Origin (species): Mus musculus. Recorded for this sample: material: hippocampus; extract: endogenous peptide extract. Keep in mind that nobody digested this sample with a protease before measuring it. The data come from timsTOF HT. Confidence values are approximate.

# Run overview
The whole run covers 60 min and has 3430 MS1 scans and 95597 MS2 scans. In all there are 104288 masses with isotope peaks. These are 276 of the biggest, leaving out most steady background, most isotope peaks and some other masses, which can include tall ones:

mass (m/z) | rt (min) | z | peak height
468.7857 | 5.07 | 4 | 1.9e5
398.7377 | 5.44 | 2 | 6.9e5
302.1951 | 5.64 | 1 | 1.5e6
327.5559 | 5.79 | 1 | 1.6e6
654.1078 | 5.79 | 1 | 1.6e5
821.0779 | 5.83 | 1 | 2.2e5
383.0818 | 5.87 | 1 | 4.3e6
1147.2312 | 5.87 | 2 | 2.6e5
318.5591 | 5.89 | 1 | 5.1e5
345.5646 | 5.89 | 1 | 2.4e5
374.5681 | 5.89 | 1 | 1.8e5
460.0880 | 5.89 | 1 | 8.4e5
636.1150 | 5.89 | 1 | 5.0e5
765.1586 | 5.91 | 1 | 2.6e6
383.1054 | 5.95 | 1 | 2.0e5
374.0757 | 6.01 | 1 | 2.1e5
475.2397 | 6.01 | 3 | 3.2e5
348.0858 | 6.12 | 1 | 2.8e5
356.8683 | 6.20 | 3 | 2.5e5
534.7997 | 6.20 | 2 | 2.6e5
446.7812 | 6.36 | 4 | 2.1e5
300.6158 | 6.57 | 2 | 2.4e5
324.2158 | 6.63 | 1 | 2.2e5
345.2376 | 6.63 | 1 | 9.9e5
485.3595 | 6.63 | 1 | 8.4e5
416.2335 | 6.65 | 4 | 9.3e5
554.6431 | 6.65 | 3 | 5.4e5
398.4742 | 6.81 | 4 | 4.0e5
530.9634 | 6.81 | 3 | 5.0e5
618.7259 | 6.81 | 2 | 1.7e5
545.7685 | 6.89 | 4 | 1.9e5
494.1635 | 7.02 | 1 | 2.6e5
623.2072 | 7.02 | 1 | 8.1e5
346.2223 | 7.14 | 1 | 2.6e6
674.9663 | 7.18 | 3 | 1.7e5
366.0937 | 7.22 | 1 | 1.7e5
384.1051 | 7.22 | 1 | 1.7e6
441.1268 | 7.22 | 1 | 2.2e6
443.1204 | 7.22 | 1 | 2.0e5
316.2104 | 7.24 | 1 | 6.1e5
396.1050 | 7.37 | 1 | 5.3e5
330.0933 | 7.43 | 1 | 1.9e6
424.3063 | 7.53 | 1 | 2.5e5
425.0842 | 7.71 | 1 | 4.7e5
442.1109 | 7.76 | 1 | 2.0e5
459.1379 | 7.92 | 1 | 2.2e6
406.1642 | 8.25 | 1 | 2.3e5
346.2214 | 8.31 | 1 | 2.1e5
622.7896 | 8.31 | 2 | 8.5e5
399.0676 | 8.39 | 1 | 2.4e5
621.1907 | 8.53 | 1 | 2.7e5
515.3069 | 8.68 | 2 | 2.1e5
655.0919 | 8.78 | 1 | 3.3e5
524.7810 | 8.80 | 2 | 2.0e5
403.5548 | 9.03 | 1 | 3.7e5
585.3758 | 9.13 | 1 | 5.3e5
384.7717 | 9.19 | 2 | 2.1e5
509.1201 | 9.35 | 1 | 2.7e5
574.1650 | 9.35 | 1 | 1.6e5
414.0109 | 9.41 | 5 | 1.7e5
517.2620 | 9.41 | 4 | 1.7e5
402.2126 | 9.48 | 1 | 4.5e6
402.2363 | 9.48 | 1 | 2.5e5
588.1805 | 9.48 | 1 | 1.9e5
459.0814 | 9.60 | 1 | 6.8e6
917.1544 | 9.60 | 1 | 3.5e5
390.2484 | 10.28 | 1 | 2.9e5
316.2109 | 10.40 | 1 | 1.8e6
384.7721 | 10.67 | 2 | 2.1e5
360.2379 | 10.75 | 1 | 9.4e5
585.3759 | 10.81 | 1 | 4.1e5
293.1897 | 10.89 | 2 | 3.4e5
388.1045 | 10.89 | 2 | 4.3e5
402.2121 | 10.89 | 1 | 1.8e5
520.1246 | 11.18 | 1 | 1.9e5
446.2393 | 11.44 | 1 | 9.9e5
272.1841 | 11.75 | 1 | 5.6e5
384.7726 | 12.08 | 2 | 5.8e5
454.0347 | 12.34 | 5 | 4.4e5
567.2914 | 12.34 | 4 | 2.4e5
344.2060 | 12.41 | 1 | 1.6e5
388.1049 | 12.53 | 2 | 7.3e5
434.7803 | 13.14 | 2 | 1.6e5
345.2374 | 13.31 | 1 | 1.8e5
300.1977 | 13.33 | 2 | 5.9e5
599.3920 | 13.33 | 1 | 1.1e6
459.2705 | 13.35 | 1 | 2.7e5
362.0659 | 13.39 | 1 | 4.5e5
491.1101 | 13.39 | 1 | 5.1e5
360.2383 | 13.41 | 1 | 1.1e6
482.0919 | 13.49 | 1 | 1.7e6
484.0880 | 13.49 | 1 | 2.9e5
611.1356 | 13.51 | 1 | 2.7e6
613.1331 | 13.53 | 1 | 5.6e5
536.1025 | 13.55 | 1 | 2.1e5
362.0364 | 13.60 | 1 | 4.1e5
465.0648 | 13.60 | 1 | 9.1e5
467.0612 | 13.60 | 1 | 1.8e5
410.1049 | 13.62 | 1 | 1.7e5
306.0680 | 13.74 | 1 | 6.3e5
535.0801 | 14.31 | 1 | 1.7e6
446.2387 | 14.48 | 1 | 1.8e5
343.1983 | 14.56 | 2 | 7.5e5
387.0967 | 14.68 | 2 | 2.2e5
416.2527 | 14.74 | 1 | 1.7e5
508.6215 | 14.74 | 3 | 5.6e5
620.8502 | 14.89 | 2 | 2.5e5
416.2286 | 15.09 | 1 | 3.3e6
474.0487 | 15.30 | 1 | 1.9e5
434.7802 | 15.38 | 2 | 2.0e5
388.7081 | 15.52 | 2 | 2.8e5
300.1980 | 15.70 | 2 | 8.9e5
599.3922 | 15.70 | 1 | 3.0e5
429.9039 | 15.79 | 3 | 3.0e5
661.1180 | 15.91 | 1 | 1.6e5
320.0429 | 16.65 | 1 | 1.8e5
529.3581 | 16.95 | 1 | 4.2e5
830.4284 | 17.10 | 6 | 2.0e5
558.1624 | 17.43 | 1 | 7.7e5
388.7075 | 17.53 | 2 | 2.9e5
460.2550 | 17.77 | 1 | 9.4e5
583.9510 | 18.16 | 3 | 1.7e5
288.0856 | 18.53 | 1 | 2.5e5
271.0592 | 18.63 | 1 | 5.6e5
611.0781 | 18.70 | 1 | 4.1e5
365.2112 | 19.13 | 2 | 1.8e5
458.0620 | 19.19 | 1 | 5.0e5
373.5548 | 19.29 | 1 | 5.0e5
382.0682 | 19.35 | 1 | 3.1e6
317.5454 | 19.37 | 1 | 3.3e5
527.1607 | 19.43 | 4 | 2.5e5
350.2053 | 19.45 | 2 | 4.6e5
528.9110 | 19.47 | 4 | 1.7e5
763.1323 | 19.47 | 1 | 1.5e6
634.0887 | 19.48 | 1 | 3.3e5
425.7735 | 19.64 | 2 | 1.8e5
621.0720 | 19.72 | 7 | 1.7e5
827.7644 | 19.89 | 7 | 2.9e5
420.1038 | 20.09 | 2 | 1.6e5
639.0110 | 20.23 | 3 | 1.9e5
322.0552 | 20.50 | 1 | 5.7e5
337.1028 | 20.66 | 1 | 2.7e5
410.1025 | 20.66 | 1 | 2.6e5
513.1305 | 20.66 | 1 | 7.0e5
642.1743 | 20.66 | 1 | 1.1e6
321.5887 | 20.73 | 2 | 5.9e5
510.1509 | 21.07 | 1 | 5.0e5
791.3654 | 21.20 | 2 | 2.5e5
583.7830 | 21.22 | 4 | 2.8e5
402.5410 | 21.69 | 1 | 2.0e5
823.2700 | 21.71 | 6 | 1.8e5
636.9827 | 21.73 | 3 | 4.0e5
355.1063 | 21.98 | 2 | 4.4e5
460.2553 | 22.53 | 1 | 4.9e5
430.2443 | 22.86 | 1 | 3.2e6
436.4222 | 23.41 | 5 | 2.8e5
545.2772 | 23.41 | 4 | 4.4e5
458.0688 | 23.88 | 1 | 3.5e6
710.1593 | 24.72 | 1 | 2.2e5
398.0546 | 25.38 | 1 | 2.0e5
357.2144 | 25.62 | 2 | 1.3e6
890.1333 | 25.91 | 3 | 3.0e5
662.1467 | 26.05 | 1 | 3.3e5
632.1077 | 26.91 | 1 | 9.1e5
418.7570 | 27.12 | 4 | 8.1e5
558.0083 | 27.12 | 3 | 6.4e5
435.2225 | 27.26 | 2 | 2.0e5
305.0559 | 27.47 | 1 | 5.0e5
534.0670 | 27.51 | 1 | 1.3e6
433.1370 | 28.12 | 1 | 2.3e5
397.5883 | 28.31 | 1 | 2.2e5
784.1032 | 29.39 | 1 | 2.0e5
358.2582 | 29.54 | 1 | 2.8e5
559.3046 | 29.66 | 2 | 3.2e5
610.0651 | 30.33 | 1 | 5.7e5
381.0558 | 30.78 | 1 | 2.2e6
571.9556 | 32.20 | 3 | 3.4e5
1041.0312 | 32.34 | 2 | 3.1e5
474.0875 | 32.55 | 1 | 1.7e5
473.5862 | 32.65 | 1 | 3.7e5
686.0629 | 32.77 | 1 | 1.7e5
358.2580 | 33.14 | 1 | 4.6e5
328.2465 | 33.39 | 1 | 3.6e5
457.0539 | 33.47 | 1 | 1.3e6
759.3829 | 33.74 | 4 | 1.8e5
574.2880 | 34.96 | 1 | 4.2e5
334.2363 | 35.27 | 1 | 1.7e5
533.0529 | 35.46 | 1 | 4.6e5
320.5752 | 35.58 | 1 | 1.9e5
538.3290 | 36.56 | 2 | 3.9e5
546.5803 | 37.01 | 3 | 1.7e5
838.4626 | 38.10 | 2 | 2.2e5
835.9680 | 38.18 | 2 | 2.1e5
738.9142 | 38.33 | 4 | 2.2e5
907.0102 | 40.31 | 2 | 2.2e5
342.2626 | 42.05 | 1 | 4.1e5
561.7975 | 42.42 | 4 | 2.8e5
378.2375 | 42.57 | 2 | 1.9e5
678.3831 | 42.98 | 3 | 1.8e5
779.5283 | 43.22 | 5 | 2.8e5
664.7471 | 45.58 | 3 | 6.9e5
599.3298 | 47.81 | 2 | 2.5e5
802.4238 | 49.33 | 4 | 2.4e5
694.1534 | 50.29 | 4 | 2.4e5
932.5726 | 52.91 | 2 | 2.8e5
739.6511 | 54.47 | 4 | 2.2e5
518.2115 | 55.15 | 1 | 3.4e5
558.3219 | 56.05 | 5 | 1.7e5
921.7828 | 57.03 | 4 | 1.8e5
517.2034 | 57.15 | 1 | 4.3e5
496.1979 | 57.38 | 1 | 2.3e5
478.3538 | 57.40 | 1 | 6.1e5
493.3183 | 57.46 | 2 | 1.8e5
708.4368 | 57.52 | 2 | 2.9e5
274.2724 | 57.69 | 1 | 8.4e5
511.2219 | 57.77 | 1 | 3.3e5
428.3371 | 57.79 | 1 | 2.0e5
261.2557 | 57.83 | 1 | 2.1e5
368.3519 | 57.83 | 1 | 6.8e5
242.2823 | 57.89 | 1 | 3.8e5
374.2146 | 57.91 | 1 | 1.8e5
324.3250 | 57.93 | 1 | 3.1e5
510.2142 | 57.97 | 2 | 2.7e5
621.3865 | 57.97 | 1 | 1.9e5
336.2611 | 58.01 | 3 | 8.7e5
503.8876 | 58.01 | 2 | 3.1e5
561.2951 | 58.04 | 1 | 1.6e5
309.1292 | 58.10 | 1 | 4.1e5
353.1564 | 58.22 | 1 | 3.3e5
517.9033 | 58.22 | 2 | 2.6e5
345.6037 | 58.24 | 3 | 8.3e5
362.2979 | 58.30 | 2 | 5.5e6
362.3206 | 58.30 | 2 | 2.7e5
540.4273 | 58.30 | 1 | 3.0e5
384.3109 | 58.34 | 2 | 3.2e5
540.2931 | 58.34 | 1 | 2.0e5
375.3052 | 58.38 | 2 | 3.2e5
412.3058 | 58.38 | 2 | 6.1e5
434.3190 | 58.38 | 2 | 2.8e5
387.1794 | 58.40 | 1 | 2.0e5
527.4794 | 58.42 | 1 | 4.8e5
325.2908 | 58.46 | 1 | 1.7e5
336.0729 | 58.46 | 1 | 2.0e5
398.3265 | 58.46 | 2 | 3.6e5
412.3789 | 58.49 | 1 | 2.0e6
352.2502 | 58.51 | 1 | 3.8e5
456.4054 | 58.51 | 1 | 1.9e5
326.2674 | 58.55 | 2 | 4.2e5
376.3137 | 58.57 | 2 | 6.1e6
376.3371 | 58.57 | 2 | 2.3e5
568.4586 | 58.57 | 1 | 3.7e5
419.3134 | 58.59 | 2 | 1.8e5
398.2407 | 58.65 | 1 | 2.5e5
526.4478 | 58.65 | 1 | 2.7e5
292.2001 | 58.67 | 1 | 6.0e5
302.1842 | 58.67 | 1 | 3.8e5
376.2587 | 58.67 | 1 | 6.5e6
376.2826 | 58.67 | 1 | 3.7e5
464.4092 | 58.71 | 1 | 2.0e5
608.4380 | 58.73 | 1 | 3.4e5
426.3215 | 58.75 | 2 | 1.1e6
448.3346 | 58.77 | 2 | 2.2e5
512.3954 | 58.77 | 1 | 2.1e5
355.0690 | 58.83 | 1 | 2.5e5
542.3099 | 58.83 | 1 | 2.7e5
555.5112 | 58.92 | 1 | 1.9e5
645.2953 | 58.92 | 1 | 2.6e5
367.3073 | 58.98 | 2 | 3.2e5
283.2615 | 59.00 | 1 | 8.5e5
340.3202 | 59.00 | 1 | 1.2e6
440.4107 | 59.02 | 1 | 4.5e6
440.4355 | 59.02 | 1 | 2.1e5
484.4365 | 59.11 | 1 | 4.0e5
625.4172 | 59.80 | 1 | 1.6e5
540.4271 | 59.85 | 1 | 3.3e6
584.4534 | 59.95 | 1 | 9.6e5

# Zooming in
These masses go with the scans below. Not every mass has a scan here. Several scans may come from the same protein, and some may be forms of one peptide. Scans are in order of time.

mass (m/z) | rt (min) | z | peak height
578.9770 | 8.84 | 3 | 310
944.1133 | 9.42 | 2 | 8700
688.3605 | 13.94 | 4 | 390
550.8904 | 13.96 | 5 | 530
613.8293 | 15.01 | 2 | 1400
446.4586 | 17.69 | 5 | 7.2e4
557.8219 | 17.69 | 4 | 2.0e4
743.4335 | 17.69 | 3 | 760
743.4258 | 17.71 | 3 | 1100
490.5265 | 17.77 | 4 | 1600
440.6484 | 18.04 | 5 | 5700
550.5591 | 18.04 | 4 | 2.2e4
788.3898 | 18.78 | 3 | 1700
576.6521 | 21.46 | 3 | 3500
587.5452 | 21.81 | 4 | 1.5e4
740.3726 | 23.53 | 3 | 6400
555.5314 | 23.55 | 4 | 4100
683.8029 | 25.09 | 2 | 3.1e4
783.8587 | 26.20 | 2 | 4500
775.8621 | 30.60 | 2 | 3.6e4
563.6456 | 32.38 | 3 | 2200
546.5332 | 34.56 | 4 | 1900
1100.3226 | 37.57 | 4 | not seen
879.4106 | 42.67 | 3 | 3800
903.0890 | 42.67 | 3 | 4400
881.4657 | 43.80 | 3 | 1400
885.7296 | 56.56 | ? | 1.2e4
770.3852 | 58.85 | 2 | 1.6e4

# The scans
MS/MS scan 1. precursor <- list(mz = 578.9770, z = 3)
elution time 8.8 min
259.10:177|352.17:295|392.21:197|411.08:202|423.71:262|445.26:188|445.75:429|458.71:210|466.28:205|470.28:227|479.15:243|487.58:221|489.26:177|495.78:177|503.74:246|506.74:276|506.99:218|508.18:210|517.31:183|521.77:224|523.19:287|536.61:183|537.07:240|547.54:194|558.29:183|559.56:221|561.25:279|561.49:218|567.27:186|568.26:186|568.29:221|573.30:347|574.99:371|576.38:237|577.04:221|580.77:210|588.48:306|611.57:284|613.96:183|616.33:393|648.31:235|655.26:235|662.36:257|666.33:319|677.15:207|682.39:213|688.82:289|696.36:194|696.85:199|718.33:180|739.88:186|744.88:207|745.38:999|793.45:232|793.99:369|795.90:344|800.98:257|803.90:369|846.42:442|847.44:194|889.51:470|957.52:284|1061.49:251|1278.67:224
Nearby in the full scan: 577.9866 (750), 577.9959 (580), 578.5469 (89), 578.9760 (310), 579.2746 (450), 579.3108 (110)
Assignments:
b8^2: 423.71
y8^2: 445.26
y9^2: 495.78
prec-17^3: 573.30
y5: 576.38
b6: 616.33
y13^2: 696.85
y14-17^2: 744.88
b7: 745.38
y15^2: 803.90
b8: 846.42
y8: 889.51
Putative IDs: {"KTLDTGETPSETKISK": "highly likely"}
Source protein: CCR4-NOT transcription complex subunit 11 (Cnot11, Q9CWN7)

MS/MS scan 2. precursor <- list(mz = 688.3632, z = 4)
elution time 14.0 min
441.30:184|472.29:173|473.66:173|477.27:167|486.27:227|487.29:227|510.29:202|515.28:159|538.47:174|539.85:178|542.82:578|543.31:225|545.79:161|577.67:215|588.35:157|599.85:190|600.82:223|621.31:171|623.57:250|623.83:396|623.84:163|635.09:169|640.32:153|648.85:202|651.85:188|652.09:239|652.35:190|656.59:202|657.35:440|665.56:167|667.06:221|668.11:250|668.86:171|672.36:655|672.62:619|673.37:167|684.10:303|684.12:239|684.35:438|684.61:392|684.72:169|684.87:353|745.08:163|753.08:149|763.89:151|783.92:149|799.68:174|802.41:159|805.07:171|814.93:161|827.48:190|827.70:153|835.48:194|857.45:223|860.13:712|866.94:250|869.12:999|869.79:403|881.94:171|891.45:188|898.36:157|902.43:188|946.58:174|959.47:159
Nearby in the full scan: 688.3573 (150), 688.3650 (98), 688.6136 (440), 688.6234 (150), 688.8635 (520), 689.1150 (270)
Assignments:
b8-18^2: 477.27
b8^2: 486.27
y8^2: 510.29
b13^3: 515.28
b9^2: 542.82
b10^2: 599.85
b11-17^2: 648.85
b11^2: 657.35
prec-17^4: 684.10
prec-17^4 13C: 684.35
b19^3: 753.08
b13-17^2: 763.89
y7-64: 827.48
b15-18^2: 857.45
y15-17^2: 881.94
y7: 891.45
Putative IDs: {"ALRYTTKHLNDETTSKQIRSM(ox)LQ": "highly likely"}
Source protein: CYFIP-related Rac1 interactor B (Cyrib, Q921M7)

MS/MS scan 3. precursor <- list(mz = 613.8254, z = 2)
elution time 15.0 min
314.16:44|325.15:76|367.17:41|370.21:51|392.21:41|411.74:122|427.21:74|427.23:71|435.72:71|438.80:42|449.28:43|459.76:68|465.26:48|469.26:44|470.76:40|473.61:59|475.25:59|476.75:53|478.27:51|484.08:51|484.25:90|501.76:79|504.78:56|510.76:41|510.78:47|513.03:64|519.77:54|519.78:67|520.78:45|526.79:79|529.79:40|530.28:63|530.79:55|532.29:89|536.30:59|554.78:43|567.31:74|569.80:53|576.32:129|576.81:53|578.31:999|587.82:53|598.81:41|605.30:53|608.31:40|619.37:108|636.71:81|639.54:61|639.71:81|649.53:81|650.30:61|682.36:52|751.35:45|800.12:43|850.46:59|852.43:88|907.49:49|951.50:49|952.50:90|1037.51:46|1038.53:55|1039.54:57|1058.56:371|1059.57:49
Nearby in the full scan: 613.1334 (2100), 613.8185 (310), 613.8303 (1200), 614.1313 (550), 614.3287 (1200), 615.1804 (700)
Assignments:
int(PPGGR): 465.26
b11-18^2: 510.76
b11^2: 519.77
y11-18^2: 520.78
y11^2: 529.79
b6: 536.30
b12-18^2: 567.31
y12-17^2: 569.80
b12^2: 576.32
y12^2: 578.31
prec-17^2: 605.30
b9: 850.46
b10: 951.50
b11: 1038.53
b11 13C: 1039.54
y11: 1058.56
Putative IDs: {"APPGGRSNITSLG": "highly likely"}
Source protein: Dihydropyrimidinase-related protein 1 (Crmp1, P97427)

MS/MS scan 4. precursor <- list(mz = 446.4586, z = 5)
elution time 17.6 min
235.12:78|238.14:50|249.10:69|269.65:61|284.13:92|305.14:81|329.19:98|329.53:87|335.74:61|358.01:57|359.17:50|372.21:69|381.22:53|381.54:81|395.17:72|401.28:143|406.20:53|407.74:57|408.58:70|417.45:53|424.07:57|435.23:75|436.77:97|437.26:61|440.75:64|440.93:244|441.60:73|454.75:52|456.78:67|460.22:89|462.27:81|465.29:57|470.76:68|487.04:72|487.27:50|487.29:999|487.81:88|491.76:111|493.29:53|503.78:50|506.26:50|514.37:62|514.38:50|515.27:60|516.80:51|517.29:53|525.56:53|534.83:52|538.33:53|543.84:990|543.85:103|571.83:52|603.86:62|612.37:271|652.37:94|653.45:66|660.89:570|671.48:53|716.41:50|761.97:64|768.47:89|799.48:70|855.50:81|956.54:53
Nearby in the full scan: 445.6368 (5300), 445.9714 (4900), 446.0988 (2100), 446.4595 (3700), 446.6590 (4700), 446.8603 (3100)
Assignments:
int(PH): 235.12
b2-18: 249.10
y5^2: 335.74
int(SDR): 359.17
b10^3: 381.54
b3: 395.17
y3: 401.28
y10^3: 408.58
y7^2: 436.77
y11^3: 440.93
b8^2: 454.75
y8^2: 487.29
y4: 514.37
y9-18^2: 534.83
y9^2: 543.84
y10^2: 612.37
y11-17^2: 652.37
y5-17: 653.45
y11^2: 660.89
y6-17: 768.47
y7-17: 855.50
y8-17: 956.54
Putative IDs: {"(ac)-SHQGKKSIPHITSDRLLIR": "almost certain"}
Source protein: Dihydropyrimidinase-related protein 1 (Crmp1, P97427)

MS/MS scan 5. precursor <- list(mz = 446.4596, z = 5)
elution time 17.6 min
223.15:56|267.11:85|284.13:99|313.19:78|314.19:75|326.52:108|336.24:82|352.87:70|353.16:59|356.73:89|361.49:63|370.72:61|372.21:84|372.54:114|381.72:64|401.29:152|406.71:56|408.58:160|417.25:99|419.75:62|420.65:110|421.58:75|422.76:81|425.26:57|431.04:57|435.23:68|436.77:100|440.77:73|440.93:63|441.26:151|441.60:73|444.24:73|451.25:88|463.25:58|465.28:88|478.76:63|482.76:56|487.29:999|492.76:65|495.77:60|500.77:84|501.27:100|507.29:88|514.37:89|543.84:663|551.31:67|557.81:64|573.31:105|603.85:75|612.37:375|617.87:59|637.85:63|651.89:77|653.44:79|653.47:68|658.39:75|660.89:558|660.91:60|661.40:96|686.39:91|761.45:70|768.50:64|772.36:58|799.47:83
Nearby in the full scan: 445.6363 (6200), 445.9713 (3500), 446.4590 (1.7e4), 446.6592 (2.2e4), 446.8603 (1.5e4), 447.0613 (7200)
The same precursor as scan 4 and at about the same time. Shared peaks include scan 4's y4, y7^2, y8^2, y9^2, y10^2, y10^3, y11^2 and y11^3.
Assignments:
b2: 267.11
y3: 401.29
y10^3: 408.58
y18^5: 420.65
y7^2: 436.77
y11^3: 440.93
y8^2: 487.29
y4: 514.37
y9^2: 543.84
y10-17^2: 603.85
y10^2: 612.37
y11-18^2: 651.89
y5-17: 653.44
y11^2: 660.89
Putative IDs: {"(ac)-SHQGKKSIPHITSDRLLIR": "highly likely"}
Source protein: Dihydropyrimidinase-related protein 1 (Crmp1, P97427)

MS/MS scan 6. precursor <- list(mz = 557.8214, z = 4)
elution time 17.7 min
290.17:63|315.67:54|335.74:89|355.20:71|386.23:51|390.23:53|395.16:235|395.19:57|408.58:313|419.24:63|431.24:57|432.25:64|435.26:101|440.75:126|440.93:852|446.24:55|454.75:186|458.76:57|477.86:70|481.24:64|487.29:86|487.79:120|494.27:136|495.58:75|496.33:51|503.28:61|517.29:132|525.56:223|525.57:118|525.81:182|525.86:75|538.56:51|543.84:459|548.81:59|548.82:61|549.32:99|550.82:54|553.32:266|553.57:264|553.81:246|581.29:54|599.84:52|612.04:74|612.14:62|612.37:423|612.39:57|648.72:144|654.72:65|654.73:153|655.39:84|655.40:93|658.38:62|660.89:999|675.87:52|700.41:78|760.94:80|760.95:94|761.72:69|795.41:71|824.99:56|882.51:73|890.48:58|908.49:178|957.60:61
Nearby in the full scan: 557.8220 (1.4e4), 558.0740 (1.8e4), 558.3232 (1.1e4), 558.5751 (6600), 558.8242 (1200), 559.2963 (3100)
The same neutral mass as scan 4, at another charge and at about the same time. Shared peaks include scan 4's b8^2, y5^2, y8^2, y9^2, y10^2, y10^3, y11^2 and y11^3.
Assignments:
y5^2: 335.74
b3: 395.16
y10^3: 408.58
b11^3: 419.24
y11^3: 440.93
b8-17^2: 446.24
b8^2: 454.75
y8^2: 487.29
b9-18^2: 494.27
b9^2: 503.28
y18^4: 525.56
y18^4 13C: 525.81
y9^2: 543.84
prec-18^4: 553.32
prec-17^4: 553.57
y16^3: 612.04
y10^2: 612.37
y17^3: 654.73
y11^2: 660.89
y18^3: 700.41
y13^2: 760.94
b7: 795.41
y14^2: 824.99
b8-18: 890.48
b8: 908.49
Putative IDs: {"(ac)-SHQGKKSIPHITSDRLLIR": "almost certain"}
Source protein: Dihydropyrimidinase-related protein 1 (Crmp1, P97427)

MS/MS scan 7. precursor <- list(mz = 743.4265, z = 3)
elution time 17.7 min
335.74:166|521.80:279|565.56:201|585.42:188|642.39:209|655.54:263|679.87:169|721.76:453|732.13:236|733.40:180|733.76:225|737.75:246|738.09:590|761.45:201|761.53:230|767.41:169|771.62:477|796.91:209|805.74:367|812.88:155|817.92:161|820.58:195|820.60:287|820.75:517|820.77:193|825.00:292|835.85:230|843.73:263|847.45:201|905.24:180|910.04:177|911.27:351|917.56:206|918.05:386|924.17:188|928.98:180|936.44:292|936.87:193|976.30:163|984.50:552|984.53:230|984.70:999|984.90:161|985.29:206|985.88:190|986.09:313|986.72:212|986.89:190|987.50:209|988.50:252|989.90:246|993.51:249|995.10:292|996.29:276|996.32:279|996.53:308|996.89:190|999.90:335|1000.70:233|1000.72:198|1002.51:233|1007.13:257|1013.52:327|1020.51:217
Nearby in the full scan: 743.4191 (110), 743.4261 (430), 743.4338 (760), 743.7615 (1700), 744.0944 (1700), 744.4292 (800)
Assignments:
y5^2: 335.74
prec-17^3: 737.75
prec-17^3 13C: 738.09
y14^2: 825.00
y16^2: 917.56
y16^2 13C: 918.05
b9-17: 988.50
Putative IDs: {"(ac)-SHQGKKSIPHITSDRLLIR": "about even"}
Source protein: Dihydropyrimidinase-related protein 1 (Crmp1, P97427), if the peptide is right

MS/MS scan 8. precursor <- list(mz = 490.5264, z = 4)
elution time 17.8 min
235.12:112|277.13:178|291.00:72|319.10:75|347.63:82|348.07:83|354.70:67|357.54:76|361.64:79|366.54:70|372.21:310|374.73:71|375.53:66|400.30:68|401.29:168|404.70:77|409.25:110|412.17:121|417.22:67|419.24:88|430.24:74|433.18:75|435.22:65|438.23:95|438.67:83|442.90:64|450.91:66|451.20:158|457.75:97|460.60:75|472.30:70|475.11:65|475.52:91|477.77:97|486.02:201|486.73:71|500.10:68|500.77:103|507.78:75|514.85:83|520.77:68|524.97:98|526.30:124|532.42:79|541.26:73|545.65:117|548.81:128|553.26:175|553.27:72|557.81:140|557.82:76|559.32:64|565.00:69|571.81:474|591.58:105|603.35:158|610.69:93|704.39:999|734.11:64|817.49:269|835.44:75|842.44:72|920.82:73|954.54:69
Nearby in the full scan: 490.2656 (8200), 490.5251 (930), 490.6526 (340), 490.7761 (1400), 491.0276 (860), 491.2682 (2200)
Compared with scan 6, the neutral mass is about 269.18 Da lighter. Shifted by that mass, divided by the ion's charge: scan 6's y9^2 to 409.25 (y7^2 here), y10^2 to 477.77 (y8^2 here), y11^2 to 526.30 (y9^2 here), y17^3 to 565.00 (y15^3 here), y18^3 to 610.69 (y16^3 here).
Assignments:
b6^2: 354.70
y3: 401.29
y7^2: 409.25
y12^3: 460.60
y8^2: 477.77
prec-18^4: 486.02
y9^2: 526.30
y15^3: 565.00
b10^2: 571.81
y5: 603.35
y16^3: 610.69
y6: 704.39
y7: 817.49
y8: 954.54
Putative IDs: {"(ac)-SHQGKKSIPHITSDRLL": "almost certain"}
Source protein: Dihydropyrimidinase-related protein 1 (Crmp1, P97427)

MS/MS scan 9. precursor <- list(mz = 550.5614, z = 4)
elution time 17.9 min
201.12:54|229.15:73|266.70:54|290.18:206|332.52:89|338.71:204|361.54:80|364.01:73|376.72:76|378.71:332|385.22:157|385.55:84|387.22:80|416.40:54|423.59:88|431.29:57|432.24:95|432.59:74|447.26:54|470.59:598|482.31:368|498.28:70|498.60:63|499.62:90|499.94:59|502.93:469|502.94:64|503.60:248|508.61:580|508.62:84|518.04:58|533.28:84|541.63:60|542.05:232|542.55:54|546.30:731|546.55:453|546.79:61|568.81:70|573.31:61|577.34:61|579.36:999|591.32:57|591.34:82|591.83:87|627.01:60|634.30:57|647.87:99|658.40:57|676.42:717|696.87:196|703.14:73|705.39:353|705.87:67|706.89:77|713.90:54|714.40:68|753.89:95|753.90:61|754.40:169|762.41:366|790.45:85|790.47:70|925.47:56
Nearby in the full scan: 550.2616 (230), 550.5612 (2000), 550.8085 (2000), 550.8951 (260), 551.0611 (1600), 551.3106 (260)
Assignments:
y2: 229.15
y5^2: 290.18
b9^3: 332.52
y6^2: 338.71
b10^3: 361.54
b7-17^2: 376.72
b7^2: 385.22
y7-17^2: 387.22
b12^3: 432.24
b13^3: 470.59
y4: 482.31
b9^2: 498.28
b14^3: 508.61
b10-17^2: 533.28
prec-17^4: 546.30
prec-17^4 13C: 546.55
b16^3: 573.31
y5: 579.36
b11^2: 591.32
b12^2: 647.87
y6: 676.42
b13-17^2: 696.87
b13^2: 705.39
y13-18^2: 706.89
b14-17^2: 753.89
b14^2: 762.41
y7: 790.45
Putative IDs: {"RGGVRSRPESVLDNPPPRPI": "almost certain"}
Source protein: Galactose-3-O-sulfotransferase 3 (Gal3st3, P61315)

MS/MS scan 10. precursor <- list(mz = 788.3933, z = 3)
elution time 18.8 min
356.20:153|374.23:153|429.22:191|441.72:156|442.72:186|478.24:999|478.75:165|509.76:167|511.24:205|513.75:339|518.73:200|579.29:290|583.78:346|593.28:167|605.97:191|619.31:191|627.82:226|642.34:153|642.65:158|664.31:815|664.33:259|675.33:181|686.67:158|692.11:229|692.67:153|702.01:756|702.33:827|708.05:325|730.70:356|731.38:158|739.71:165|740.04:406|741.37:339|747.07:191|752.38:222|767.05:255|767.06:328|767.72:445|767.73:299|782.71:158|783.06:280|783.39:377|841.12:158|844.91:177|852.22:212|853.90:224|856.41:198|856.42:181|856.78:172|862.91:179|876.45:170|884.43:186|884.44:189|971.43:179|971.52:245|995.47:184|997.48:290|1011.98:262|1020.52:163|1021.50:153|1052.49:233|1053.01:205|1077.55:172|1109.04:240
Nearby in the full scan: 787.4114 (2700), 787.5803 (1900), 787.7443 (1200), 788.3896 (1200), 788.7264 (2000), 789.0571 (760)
Assignments:
b3: 356.20
b9^2: 442.72
b10^2: 478.24
b11^2: 513.75
b13-18^2: 583.78
b14-18^2: 619.31
y14-18^2: 731.38
prec-64^3: 767.06
prec-17^3: 782.71
b18-18^2: 844.91
b18^2: 853.90
a9: 856.42
b9: 884.43
y8: 995.47
b21^2: 1052.49
b22^2: 1109.04
Putative IDs: {"AQRADVGGEAAGTAINHSHM(ox)LLQ": "about even"}
Source protein: BTB/POZ domain-containing protein 17 (Btbd17, Q9DB72), if the peptide is right

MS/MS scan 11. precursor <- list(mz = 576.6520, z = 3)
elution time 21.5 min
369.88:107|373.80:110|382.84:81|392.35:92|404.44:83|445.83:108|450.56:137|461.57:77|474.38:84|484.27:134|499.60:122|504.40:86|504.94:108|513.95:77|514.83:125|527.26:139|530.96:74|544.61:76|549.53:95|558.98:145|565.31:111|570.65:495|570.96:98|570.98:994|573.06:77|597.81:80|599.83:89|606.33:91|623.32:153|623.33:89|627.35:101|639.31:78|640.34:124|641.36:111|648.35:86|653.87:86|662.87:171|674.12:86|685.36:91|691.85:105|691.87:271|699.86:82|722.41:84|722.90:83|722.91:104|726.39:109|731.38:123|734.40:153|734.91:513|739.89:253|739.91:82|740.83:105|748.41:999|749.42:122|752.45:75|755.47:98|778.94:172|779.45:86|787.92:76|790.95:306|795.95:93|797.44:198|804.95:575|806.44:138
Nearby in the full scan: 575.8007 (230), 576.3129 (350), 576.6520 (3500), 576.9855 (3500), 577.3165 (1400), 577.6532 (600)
Assignments:
b5: 527.26
prec-18^3: 570.65
prec-17^3: 570.98
b6-17: 623.32
b6: 640.34
b12^2: 648.35
b13^2: 691.85
y13^2: 722.41
y13^2 13C: 722.91
b14-17^2: 739.89
b14^2: 748.41
y14^2: 778.94
b15-18^2: 795.95
b15^2: 804.95
Putative IDs: {"GNLQNLERKNAGSLLT": "almost certain"}
Source protein: V-type proton ATPase subunit C 1 (Atp6v1c1, Q9Z1G3)

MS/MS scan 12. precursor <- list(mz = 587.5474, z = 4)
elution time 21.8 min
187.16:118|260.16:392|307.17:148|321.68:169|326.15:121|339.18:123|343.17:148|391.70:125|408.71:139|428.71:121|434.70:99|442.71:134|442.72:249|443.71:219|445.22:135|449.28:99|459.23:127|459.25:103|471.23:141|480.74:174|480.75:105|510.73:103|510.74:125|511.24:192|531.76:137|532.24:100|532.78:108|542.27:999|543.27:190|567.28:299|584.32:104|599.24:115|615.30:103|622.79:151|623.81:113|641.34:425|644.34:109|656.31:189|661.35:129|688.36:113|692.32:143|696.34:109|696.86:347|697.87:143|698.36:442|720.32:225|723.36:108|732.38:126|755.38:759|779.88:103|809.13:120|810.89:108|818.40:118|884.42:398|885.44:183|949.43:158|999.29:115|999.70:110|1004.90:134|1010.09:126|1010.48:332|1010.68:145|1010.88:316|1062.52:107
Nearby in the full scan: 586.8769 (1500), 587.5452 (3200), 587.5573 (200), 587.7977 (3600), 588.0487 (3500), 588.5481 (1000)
Assignments:
y2: 260.16
b3-17: 339.18
int(RAD): 343.17
b9^2: 442.71
int(QRAD): 471.23
b5: 542.27
b19^3: 615.30
b6: 641.34
y12^2: 661.35
y13^2: 696.86
b7: 698.36
y14-18^2: 723.36
y14^2: 732.38
b8: 755.38
b9: 884.42
Putative IDs: {"AQRADVGGEAAGTAINHSHMLLQ": "highly likely"}
Source protein: BTB/POZ domain-containing protein 17 (Btbd17, Q9DB72)

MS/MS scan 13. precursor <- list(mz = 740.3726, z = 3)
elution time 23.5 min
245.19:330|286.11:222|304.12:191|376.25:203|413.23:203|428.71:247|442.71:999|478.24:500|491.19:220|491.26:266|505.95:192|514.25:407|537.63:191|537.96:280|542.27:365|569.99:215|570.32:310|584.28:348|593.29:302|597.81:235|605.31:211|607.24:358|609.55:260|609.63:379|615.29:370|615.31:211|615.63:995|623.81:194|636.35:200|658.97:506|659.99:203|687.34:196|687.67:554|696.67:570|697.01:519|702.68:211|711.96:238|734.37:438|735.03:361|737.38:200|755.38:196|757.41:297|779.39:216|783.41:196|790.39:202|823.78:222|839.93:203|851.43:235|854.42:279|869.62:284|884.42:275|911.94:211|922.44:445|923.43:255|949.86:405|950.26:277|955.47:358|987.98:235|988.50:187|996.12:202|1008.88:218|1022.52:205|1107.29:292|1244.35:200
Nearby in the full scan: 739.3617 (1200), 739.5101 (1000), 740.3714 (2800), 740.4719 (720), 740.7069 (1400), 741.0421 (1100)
Against scan 12, this peptide measures about 128.06 Da lighter. Shared peaks include scan 12's b5, b8, b9 and b9^2.
Assignments:
y2: 245.19
b9^2: 442.71
b10^2: 478.24
b5: 542.27
b13-17^2: 584.28
y12-18^2: 623.81
prec-18^3: 734.37
y6: 737.38
b8: 755.38
y7: 851.43
b9: 884.42
b19^2: 922.44
y19-18^2: 923.43
b10: 955.47
b20^2: 987.98
Putative IDs: {"AQRADVGGEAAGTAINHSHMLL": "highly likely"}
Source protein: BTB/POZ domain-containing protein 17 (Btbd17, Q9DB72)

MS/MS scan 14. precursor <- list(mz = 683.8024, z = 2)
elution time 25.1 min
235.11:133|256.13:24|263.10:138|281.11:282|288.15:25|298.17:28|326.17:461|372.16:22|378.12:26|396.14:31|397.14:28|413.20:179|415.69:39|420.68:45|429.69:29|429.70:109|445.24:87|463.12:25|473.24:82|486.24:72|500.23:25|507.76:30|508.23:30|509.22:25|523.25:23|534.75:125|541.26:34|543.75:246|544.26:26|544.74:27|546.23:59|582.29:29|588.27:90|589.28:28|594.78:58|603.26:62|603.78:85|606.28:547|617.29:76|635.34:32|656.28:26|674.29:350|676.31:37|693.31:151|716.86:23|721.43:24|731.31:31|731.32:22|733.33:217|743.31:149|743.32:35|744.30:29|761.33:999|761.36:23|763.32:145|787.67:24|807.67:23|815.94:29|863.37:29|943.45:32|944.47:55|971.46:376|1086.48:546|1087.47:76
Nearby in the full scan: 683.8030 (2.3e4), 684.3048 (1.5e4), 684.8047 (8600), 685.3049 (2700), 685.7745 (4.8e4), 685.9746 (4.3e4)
Assignments:
y2-18: 263.10
y2: 281.11
b2: 288.15
int(SPL): 298.17
int(PLD): 326.17
b7-18^2: 372.16
y3-18: 378.12
y3: 396.14
int(SPLD): 413.20
b8-18^2: 420.68
b8^2: 429.70
int(PLDF): 473.24
b9^2: 486.24
y4: 509.22
b10-18^2: 534.75
b10^2: 543.75
b4: 546.23
y5-18: 588.27
b5: 603.26
y5: 606.28
b11^2: 617.29
b6-18: 656.28
b6: 674.29
y6: 693.31
a7: 733.33
b7-18: 743.31
b7-17: 744.30
b7: 761.33
b9: 971.46
b10: 1086.48
Putative IDs: {"MREEGASPLDFD": "almost certain"}
Source protein: Vesicle-fusing ATPase (Nsf, P46460)

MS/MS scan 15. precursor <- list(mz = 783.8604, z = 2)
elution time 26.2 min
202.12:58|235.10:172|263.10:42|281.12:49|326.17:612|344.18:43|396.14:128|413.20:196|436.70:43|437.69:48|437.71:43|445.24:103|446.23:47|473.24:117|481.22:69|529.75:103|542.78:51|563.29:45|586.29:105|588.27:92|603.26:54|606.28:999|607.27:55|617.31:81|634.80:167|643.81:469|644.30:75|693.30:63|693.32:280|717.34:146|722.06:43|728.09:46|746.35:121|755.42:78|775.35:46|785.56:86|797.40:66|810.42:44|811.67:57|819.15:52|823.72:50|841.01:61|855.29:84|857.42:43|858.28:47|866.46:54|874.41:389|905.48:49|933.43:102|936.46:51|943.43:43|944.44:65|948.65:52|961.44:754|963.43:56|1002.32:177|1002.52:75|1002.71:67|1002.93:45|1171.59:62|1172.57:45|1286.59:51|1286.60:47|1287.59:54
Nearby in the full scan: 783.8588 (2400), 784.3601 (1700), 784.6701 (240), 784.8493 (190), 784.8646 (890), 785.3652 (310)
Compared with scan 14, this peptide measures about 200.12 Da heavier. The peaks in common include that scan's y2, y3, y5 and y6. Shifted by that mass, divided by the ion's charge: that scan's b4 to 746.35 (b6 here), b6 to 874.41 (b8 here), b7 to 961.44 (b9 here), b8^2 to 529.75 (b10^2 here), b9 to 1171.59 (b11 here).
Assignments:
y2-18: 263.10
y2: 281.12
int(PLD): 326.17
y3: 396.14
int(SPLD): 413.20
b8^2: 437.71
int(PLDF): 473.24
b9^2: 481.22
b10^2: 529.75
b11^2: 586.29
y5-18: 588.27
y5: 606.28
b5: 617.31
b12-18^2: 634.80
b12^2: 643.81
y6: 693.32
b13^2: 717.34
b6: 746.35
prec-17^2: 775.35
b8: 874.41
b9-18: 943.43
b9: 961.44
b11: 1171.59
b12: 1286.60
Putative IDs: {"ALM(ox)REEGASPLDFD": "almost certain"}
Source protein: Vesicle-fusing ATPase (Nsf, P46460)

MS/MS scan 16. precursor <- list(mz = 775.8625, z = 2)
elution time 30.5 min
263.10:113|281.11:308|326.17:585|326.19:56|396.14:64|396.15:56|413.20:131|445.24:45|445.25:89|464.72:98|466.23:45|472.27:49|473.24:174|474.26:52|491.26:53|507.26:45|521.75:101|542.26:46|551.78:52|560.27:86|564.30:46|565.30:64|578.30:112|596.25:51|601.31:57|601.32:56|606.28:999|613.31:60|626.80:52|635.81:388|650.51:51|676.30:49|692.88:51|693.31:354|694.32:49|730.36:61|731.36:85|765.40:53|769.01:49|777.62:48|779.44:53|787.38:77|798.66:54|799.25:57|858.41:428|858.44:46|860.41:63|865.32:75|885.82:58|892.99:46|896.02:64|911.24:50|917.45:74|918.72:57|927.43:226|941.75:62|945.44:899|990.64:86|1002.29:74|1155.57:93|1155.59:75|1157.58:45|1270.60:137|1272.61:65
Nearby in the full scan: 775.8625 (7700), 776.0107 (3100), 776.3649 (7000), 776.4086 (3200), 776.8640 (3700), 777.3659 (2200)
Against scan 15, the neutral mass is about 16.00 Da lighter. Shared peaks include scan 15's y2, y3, y5 and y6. Moved by the same mass, divided by the ion's charge: scan 15's b5 to 601.31, b6 to 730.36, b8 to 858.41, b9 to 945.44, b10^2 to 521.75.
Assignments:
y2-18: 263.10
y2: 281.11
int(PLD): 326.17
y3: 396.14
int(SPLD): 413.20
b4: 472.27
int(PLDF): 473.24
b10^2: 521.75
b11^2: 578.30
b5: 601.31
y5: 606.28
b12-18^2: 626.80
b12^2: 635.81
y6: 693.31
b6: 730.36
b7: 787.38
b8: 858.41
a9: 917.45
b9-18: 927.43
b9: 945.44
b11: 1155.59
b12: 1270.60
Putative IDs: {"ALMREEGASPLDFD": "almost certain"}
Source protein: Vesicle-fusing ATPase (Nsf, P46460)

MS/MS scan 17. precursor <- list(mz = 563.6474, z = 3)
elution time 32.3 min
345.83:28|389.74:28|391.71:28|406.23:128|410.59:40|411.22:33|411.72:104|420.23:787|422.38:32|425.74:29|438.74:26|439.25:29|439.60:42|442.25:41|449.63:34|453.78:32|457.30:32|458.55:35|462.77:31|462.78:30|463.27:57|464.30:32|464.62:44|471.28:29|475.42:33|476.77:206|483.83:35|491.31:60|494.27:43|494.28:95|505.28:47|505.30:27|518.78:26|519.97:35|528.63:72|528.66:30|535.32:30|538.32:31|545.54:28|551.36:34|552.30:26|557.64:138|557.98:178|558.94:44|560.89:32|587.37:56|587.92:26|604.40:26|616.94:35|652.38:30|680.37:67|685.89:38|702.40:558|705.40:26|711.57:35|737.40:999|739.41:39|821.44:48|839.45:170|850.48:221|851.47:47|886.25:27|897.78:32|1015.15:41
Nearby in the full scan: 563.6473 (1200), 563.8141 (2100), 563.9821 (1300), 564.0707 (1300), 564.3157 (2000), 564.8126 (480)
Assignments:
b7-18^2: 411.22
b7^2: 420.23
y8^2: 425.74
b8^2: 476.77
y9^2: 494.27
b9^2: 505.28
prec-18^3: 557.64
prec-18^3 13C: 557.98
b5: 587.37
y6: 680.37
b6: 702.40
y7: 737.40
b7-18: 821.44
b7: 839.45
y8: 850.48
Putative IDs: {"GRIFLDHIGGTRLFS": "highly likely"}
Source protein: Protein yippee-like 5 (Ypel5, P62700)

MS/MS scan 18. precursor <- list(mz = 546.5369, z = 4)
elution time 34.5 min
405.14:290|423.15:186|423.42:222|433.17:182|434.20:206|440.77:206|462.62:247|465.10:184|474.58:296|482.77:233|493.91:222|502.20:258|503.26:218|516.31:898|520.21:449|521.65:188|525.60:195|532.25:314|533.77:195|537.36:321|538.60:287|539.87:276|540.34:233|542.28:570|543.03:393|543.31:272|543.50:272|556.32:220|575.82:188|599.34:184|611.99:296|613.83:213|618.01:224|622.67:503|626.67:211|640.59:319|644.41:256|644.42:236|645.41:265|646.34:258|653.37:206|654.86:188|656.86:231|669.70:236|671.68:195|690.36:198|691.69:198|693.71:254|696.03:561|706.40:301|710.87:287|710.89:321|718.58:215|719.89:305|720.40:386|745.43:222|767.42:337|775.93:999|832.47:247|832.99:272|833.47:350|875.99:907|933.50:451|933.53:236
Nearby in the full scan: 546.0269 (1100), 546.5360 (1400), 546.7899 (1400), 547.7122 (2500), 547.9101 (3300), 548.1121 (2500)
Assignments:
int(GYDS): 423.15
b4: 433.17
b5-18: 502.20
y4: 516.31
b5: 520.21
prec-17^4: 542.28
y15^3: 622.67
y5: 644.41
b16^3: 646.34
y17^3: 696.03
y11-17^2: 710.87
y12-17^2: 767.42
y12^2: 775.93
y13^2: 832.47
y14^2: 875.99
y15^2: 933.50
Putative IDs: {"PGYDSIIYRMTNQKIRID": "highly likely"}
Source protein: Renin receptor (Atp6ap2, Q9CYN9)

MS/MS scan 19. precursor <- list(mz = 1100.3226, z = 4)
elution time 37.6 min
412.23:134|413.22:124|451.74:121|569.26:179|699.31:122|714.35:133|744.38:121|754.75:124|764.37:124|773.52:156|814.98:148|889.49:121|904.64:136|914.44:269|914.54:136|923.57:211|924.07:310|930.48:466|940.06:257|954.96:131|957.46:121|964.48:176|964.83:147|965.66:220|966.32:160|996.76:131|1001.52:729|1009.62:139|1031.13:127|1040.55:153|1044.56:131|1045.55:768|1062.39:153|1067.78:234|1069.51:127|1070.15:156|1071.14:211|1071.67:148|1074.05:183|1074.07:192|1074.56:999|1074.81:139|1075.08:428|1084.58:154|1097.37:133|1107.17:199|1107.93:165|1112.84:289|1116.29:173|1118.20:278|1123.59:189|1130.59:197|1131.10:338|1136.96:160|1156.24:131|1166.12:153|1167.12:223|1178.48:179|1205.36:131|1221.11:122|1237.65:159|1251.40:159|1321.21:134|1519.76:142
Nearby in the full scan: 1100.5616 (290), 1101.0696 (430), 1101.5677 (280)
Assignments: no ion series assigned
Putative IDs: none found

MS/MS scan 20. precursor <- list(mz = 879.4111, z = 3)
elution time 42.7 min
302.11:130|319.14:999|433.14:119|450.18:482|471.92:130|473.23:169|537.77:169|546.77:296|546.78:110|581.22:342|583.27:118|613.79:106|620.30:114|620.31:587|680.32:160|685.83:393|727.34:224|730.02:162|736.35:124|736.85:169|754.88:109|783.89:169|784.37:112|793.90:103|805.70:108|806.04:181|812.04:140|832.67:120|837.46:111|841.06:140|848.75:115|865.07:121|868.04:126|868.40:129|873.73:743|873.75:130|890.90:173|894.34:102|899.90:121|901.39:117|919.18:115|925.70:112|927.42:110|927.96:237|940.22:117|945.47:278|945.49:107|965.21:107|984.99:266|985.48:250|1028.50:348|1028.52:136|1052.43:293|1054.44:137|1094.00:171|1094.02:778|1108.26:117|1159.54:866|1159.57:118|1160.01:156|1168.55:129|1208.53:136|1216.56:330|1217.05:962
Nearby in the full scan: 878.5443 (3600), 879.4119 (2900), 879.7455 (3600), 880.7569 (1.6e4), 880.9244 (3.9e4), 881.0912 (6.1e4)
Assignments:
y2-17: 302.11
y2: 319.14
y3-17: 433.14
y3: 450.18
b10^2: 473.23
b11-18^2: 537.77
b11^2: 546.77
y4: 581.22
y9^2: 583.27
b12^2: 620.31
b13^2: 685.83
b14-18^2: 727.34
b14^2: 736.35
b14^2 13C: 736.85
b15-18^2: 783.89
b15-17^2: 784.37
prec-17^3: 873.73
b17^2: 927.96
b10: 945.47
b18^2: 984.99
b19^2: 1028.50
y8: 1052.43
b20^2: 1094.02
b21^2: 1159.54
b22^2: 1216.56
y21-17^2: 1217.05
Putative IDs: {"SVRSGGSSQVFFMTLNRNSMMNW": "almost certain"}
Source protein: Traf2 and NCK-interacting protein kinase (Tnik, P83510)

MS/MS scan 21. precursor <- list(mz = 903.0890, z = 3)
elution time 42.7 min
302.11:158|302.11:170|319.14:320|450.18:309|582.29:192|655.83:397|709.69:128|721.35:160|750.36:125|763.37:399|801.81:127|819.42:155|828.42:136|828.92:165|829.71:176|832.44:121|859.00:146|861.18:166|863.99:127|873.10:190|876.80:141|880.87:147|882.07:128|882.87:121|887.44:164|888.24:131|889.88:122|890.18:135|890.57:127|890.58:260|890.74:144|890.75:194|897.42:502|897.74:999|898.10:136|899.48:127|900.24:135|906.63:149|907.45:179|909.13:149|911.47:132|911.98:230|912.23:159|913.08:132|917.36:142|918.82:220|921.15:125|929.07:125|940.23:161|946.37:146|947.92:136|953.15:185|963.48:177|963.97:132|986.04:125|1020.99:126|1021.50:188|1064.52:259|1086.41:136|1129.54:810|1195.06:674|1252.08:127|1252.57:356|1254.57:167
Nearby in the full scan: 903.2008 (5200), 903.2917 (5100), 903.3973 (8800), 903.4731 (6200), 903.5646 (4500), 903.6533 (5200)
Relative to scan 20, the neutral mass is about 71.03 Da heavier. Recurring here: that scan's y2 and y3. Shifted by that mass, divided by the ion's charge: that scan's b11^2 to 582.29 (b12^2 here), b12^2 to 655.83 (b13^2 here), b13^2 to 721.35 (b14^2 here), b17^2 to 963.48 (b18^2 here), b20^2 to 1129.54 (b21^2 here).
Assignments:
y2-17: 302.11
y2: 319.14
y3: 450.18
b12^2: 582.29
b13^2: 655.83
b14^2: 721.35
b15-17^2: 763.37
b16^2: 828.42
b16^2 13C: 828.92
prec-17^3: 897.42
b18^2: 963.48
b21^2: 1129.54
b22^2: 1195.06
b23^2: 1252.08
Putative IDs: {"ASVRSGGSSQVFFMTLNRNSMMNW": "highly likely"}
Source protein: Traf2 and NCK-interacting protein kinase (Tnik, P83510)

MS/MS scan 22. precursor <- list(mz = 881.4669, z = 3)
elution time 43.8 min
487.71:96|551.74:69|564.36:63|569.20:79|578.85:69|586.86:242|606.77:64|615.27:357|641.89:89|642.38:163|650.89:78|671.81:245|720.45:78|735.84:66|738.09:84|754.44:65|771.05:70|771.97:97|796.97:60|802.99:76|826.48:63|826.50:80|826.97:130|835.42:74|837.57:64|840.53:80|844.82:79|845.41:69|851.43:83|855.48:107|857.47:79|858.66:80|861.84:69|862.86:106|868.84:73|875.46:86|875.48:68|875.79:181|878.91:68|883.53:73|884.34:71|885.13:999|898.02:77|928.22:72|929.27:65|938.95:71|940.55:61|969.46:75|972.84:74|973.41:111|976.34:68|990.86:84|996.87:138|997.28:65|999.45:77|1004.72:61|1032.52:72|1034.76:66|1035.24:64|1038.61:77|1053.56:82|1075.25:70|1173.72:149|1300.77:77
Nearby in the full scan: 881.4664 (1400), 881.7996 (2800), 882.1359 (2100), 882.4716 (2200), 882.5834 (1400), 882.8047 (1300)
Assignments:
b4: 569.20
y10^2: 586.86
b10^2: 615.27
y11-18^2: 641.89
y11-17^2: 642.38
y11^2: 650.89
b11^2: 671.81
b12^2: 735.84
y14-18^2: 826.48
y14-17^2: 826.97
prec-18^3: 875.46
prec-17^3: 875.79
b16-17^2: 938.95
b8: 973.41
y11: 1300.77
Putative IDs: {"(ac)-MEEHTFGVQQIQPNVISVRLFK": "about even"}
Source protein: Nitric oxide synthase 1 (Nos1, Q9Z0J4), if the peptide is right

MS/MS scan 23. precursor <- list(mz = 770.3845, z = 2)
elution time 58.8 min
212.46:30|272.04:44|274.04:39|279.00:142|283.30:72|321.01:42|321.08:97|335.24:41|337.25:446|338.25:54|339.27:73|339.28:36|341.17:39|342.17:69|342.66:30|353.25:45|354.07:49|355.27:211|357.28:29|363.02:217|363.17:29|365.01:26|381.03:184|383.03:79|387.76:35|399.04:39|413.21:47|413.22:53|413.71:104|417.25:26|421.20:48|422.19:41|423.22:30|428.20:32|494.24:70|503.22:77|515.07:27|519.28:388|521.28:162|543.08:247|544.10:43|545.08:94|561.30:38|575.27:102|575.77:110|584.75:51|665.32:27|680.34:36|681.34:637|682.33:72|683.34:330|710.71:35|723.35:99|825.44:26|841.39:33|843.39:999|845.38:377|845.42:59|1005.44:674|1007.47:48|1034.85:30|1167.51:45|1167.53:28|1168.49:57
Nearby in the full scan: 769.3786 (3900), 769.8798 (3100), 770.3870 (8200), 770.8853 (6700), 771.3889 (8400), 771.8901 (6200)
Assignments: no ion series assigned
Putative IDs: unassigned

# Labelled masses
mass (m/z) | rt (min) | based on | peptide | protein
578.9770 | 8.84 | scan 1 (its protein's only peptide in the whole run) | KTLDTGETPSETKISK | Cnot11 (rests on one peptide)
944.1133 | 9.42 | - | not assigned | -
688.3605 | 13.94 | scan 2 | ALRYTTKHLNDETTSKQIRSM(ox)LQ | Cyrib
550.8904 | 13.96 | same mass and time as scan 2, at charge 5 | ALRYTTKHLNDETTSKQIRSM(ox)LQ | Cyrib
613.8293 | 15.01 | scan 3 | APPGGRSNITSLG | Crmp1
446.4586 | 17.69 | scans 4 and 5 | (ac)-SHQGKKSIPHITSDRLLIR | Crmp1
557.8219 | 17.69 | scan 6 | (ac)-SHQGKKSIPHITSDRLLIR | Crmp1
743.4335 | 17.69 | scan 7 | (ac)-SHQGKKSIPHITSDRLLIR (uncertain) | Crmp1, if the peptide is right
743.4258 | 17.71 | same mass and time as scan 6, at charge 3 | (ac)-SHQGKKSIPHITSDRLLIR | Crmp1
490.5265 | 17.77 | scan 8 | (ac)-SHQGKKSIPHITSDRLL | Crmp1
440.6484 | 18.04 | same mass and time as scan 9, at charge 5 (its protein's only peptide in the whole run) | RGGVRSRPESVLDNPPPRPI | Gal3st3 (rests on one peptide)
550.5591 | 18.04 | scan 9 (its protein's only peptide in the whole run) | RGGVRSRPESVLDNPPPRPI | Gal3st3 (rests on one peptide)
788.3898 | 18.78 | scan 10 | AQRADVGGEAAGTAINHSHM(ox)LLQ (uncertain) | Btbd17, if the peptide is right
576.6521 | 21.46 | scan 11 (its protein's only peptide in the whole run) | GNLQNLERKNAGSLLT | Atp6v1c1 (rests on one peptide)
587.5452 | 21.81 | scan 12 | AQRADVGGEAAGTAINHSHMLLQ | Btbd17
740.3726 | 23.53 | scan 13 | AQRADVGGEAAGTAINHSHMLL | Btbd17
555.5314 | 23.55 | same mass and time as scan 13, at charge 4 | AQRADVGGEAAGTAINHSHMLL | Btbd17
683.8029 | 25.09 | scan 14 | MREEGASPLDFD | Nsf
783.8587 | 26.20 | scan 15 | ALM(ox)REEGASPLDFD | Nsf
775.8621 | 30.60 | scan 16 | ALMREEGASPLDFD | Nsf
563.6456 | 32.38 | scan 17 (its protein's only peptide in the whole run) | GRIFLDHIGGTRLFS | Ypel5 (rests on one peptide)
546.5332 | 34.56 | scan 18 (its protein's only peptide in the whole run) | PGYDSIIYRMTNQKIRID | Atp6ap2 (rests on one peptide)
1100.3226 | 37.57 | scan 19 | not assigned | -
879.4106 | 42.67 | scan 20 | SVRSGGSSQVFFMTLNRNSMMNW | Tnik
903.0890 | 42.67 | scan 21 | ASVRSGGSSQVFFMTLNRNSMMNW | Tnik
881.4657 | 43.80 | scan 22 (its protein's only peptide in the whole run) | (ac)-MEEHTFGVQQIQPNVISVRLFK (uncertain) | Nos1, if the peptide is right (rests on one peptide)
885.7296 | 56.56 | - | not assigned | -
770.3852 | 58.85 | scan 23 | not assigned | -

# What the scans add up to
- Scans 3, 4, 5, 6 and 8: 3 peptides of Dihydropyrimidinase-related protein 1 (Crmp1, P97427). These scans cover residues 2-20 and 560-572 of its 572 residues. Scan 7 may belong here too.
- Scans 12 and 13: 2 peptides of BTB/POZ domain-containing protein 17 (Btbd17, Q9DB72). These scans cover residues 29-51 of its 478 residues. Scan 10 may belong here too.
- Scans 14, 15 and 16: 2 peptides of Vesicle-fusing ATPase (Nsf, P46460). These scans cover residues 731-744 of its 744 residues.
- Scans 20 and 21: 2 peptides of Traf2 and NCK-interacting protein kinase (Tnik, P83510). These scans cover residues 1300-1323 of its 1323 residues.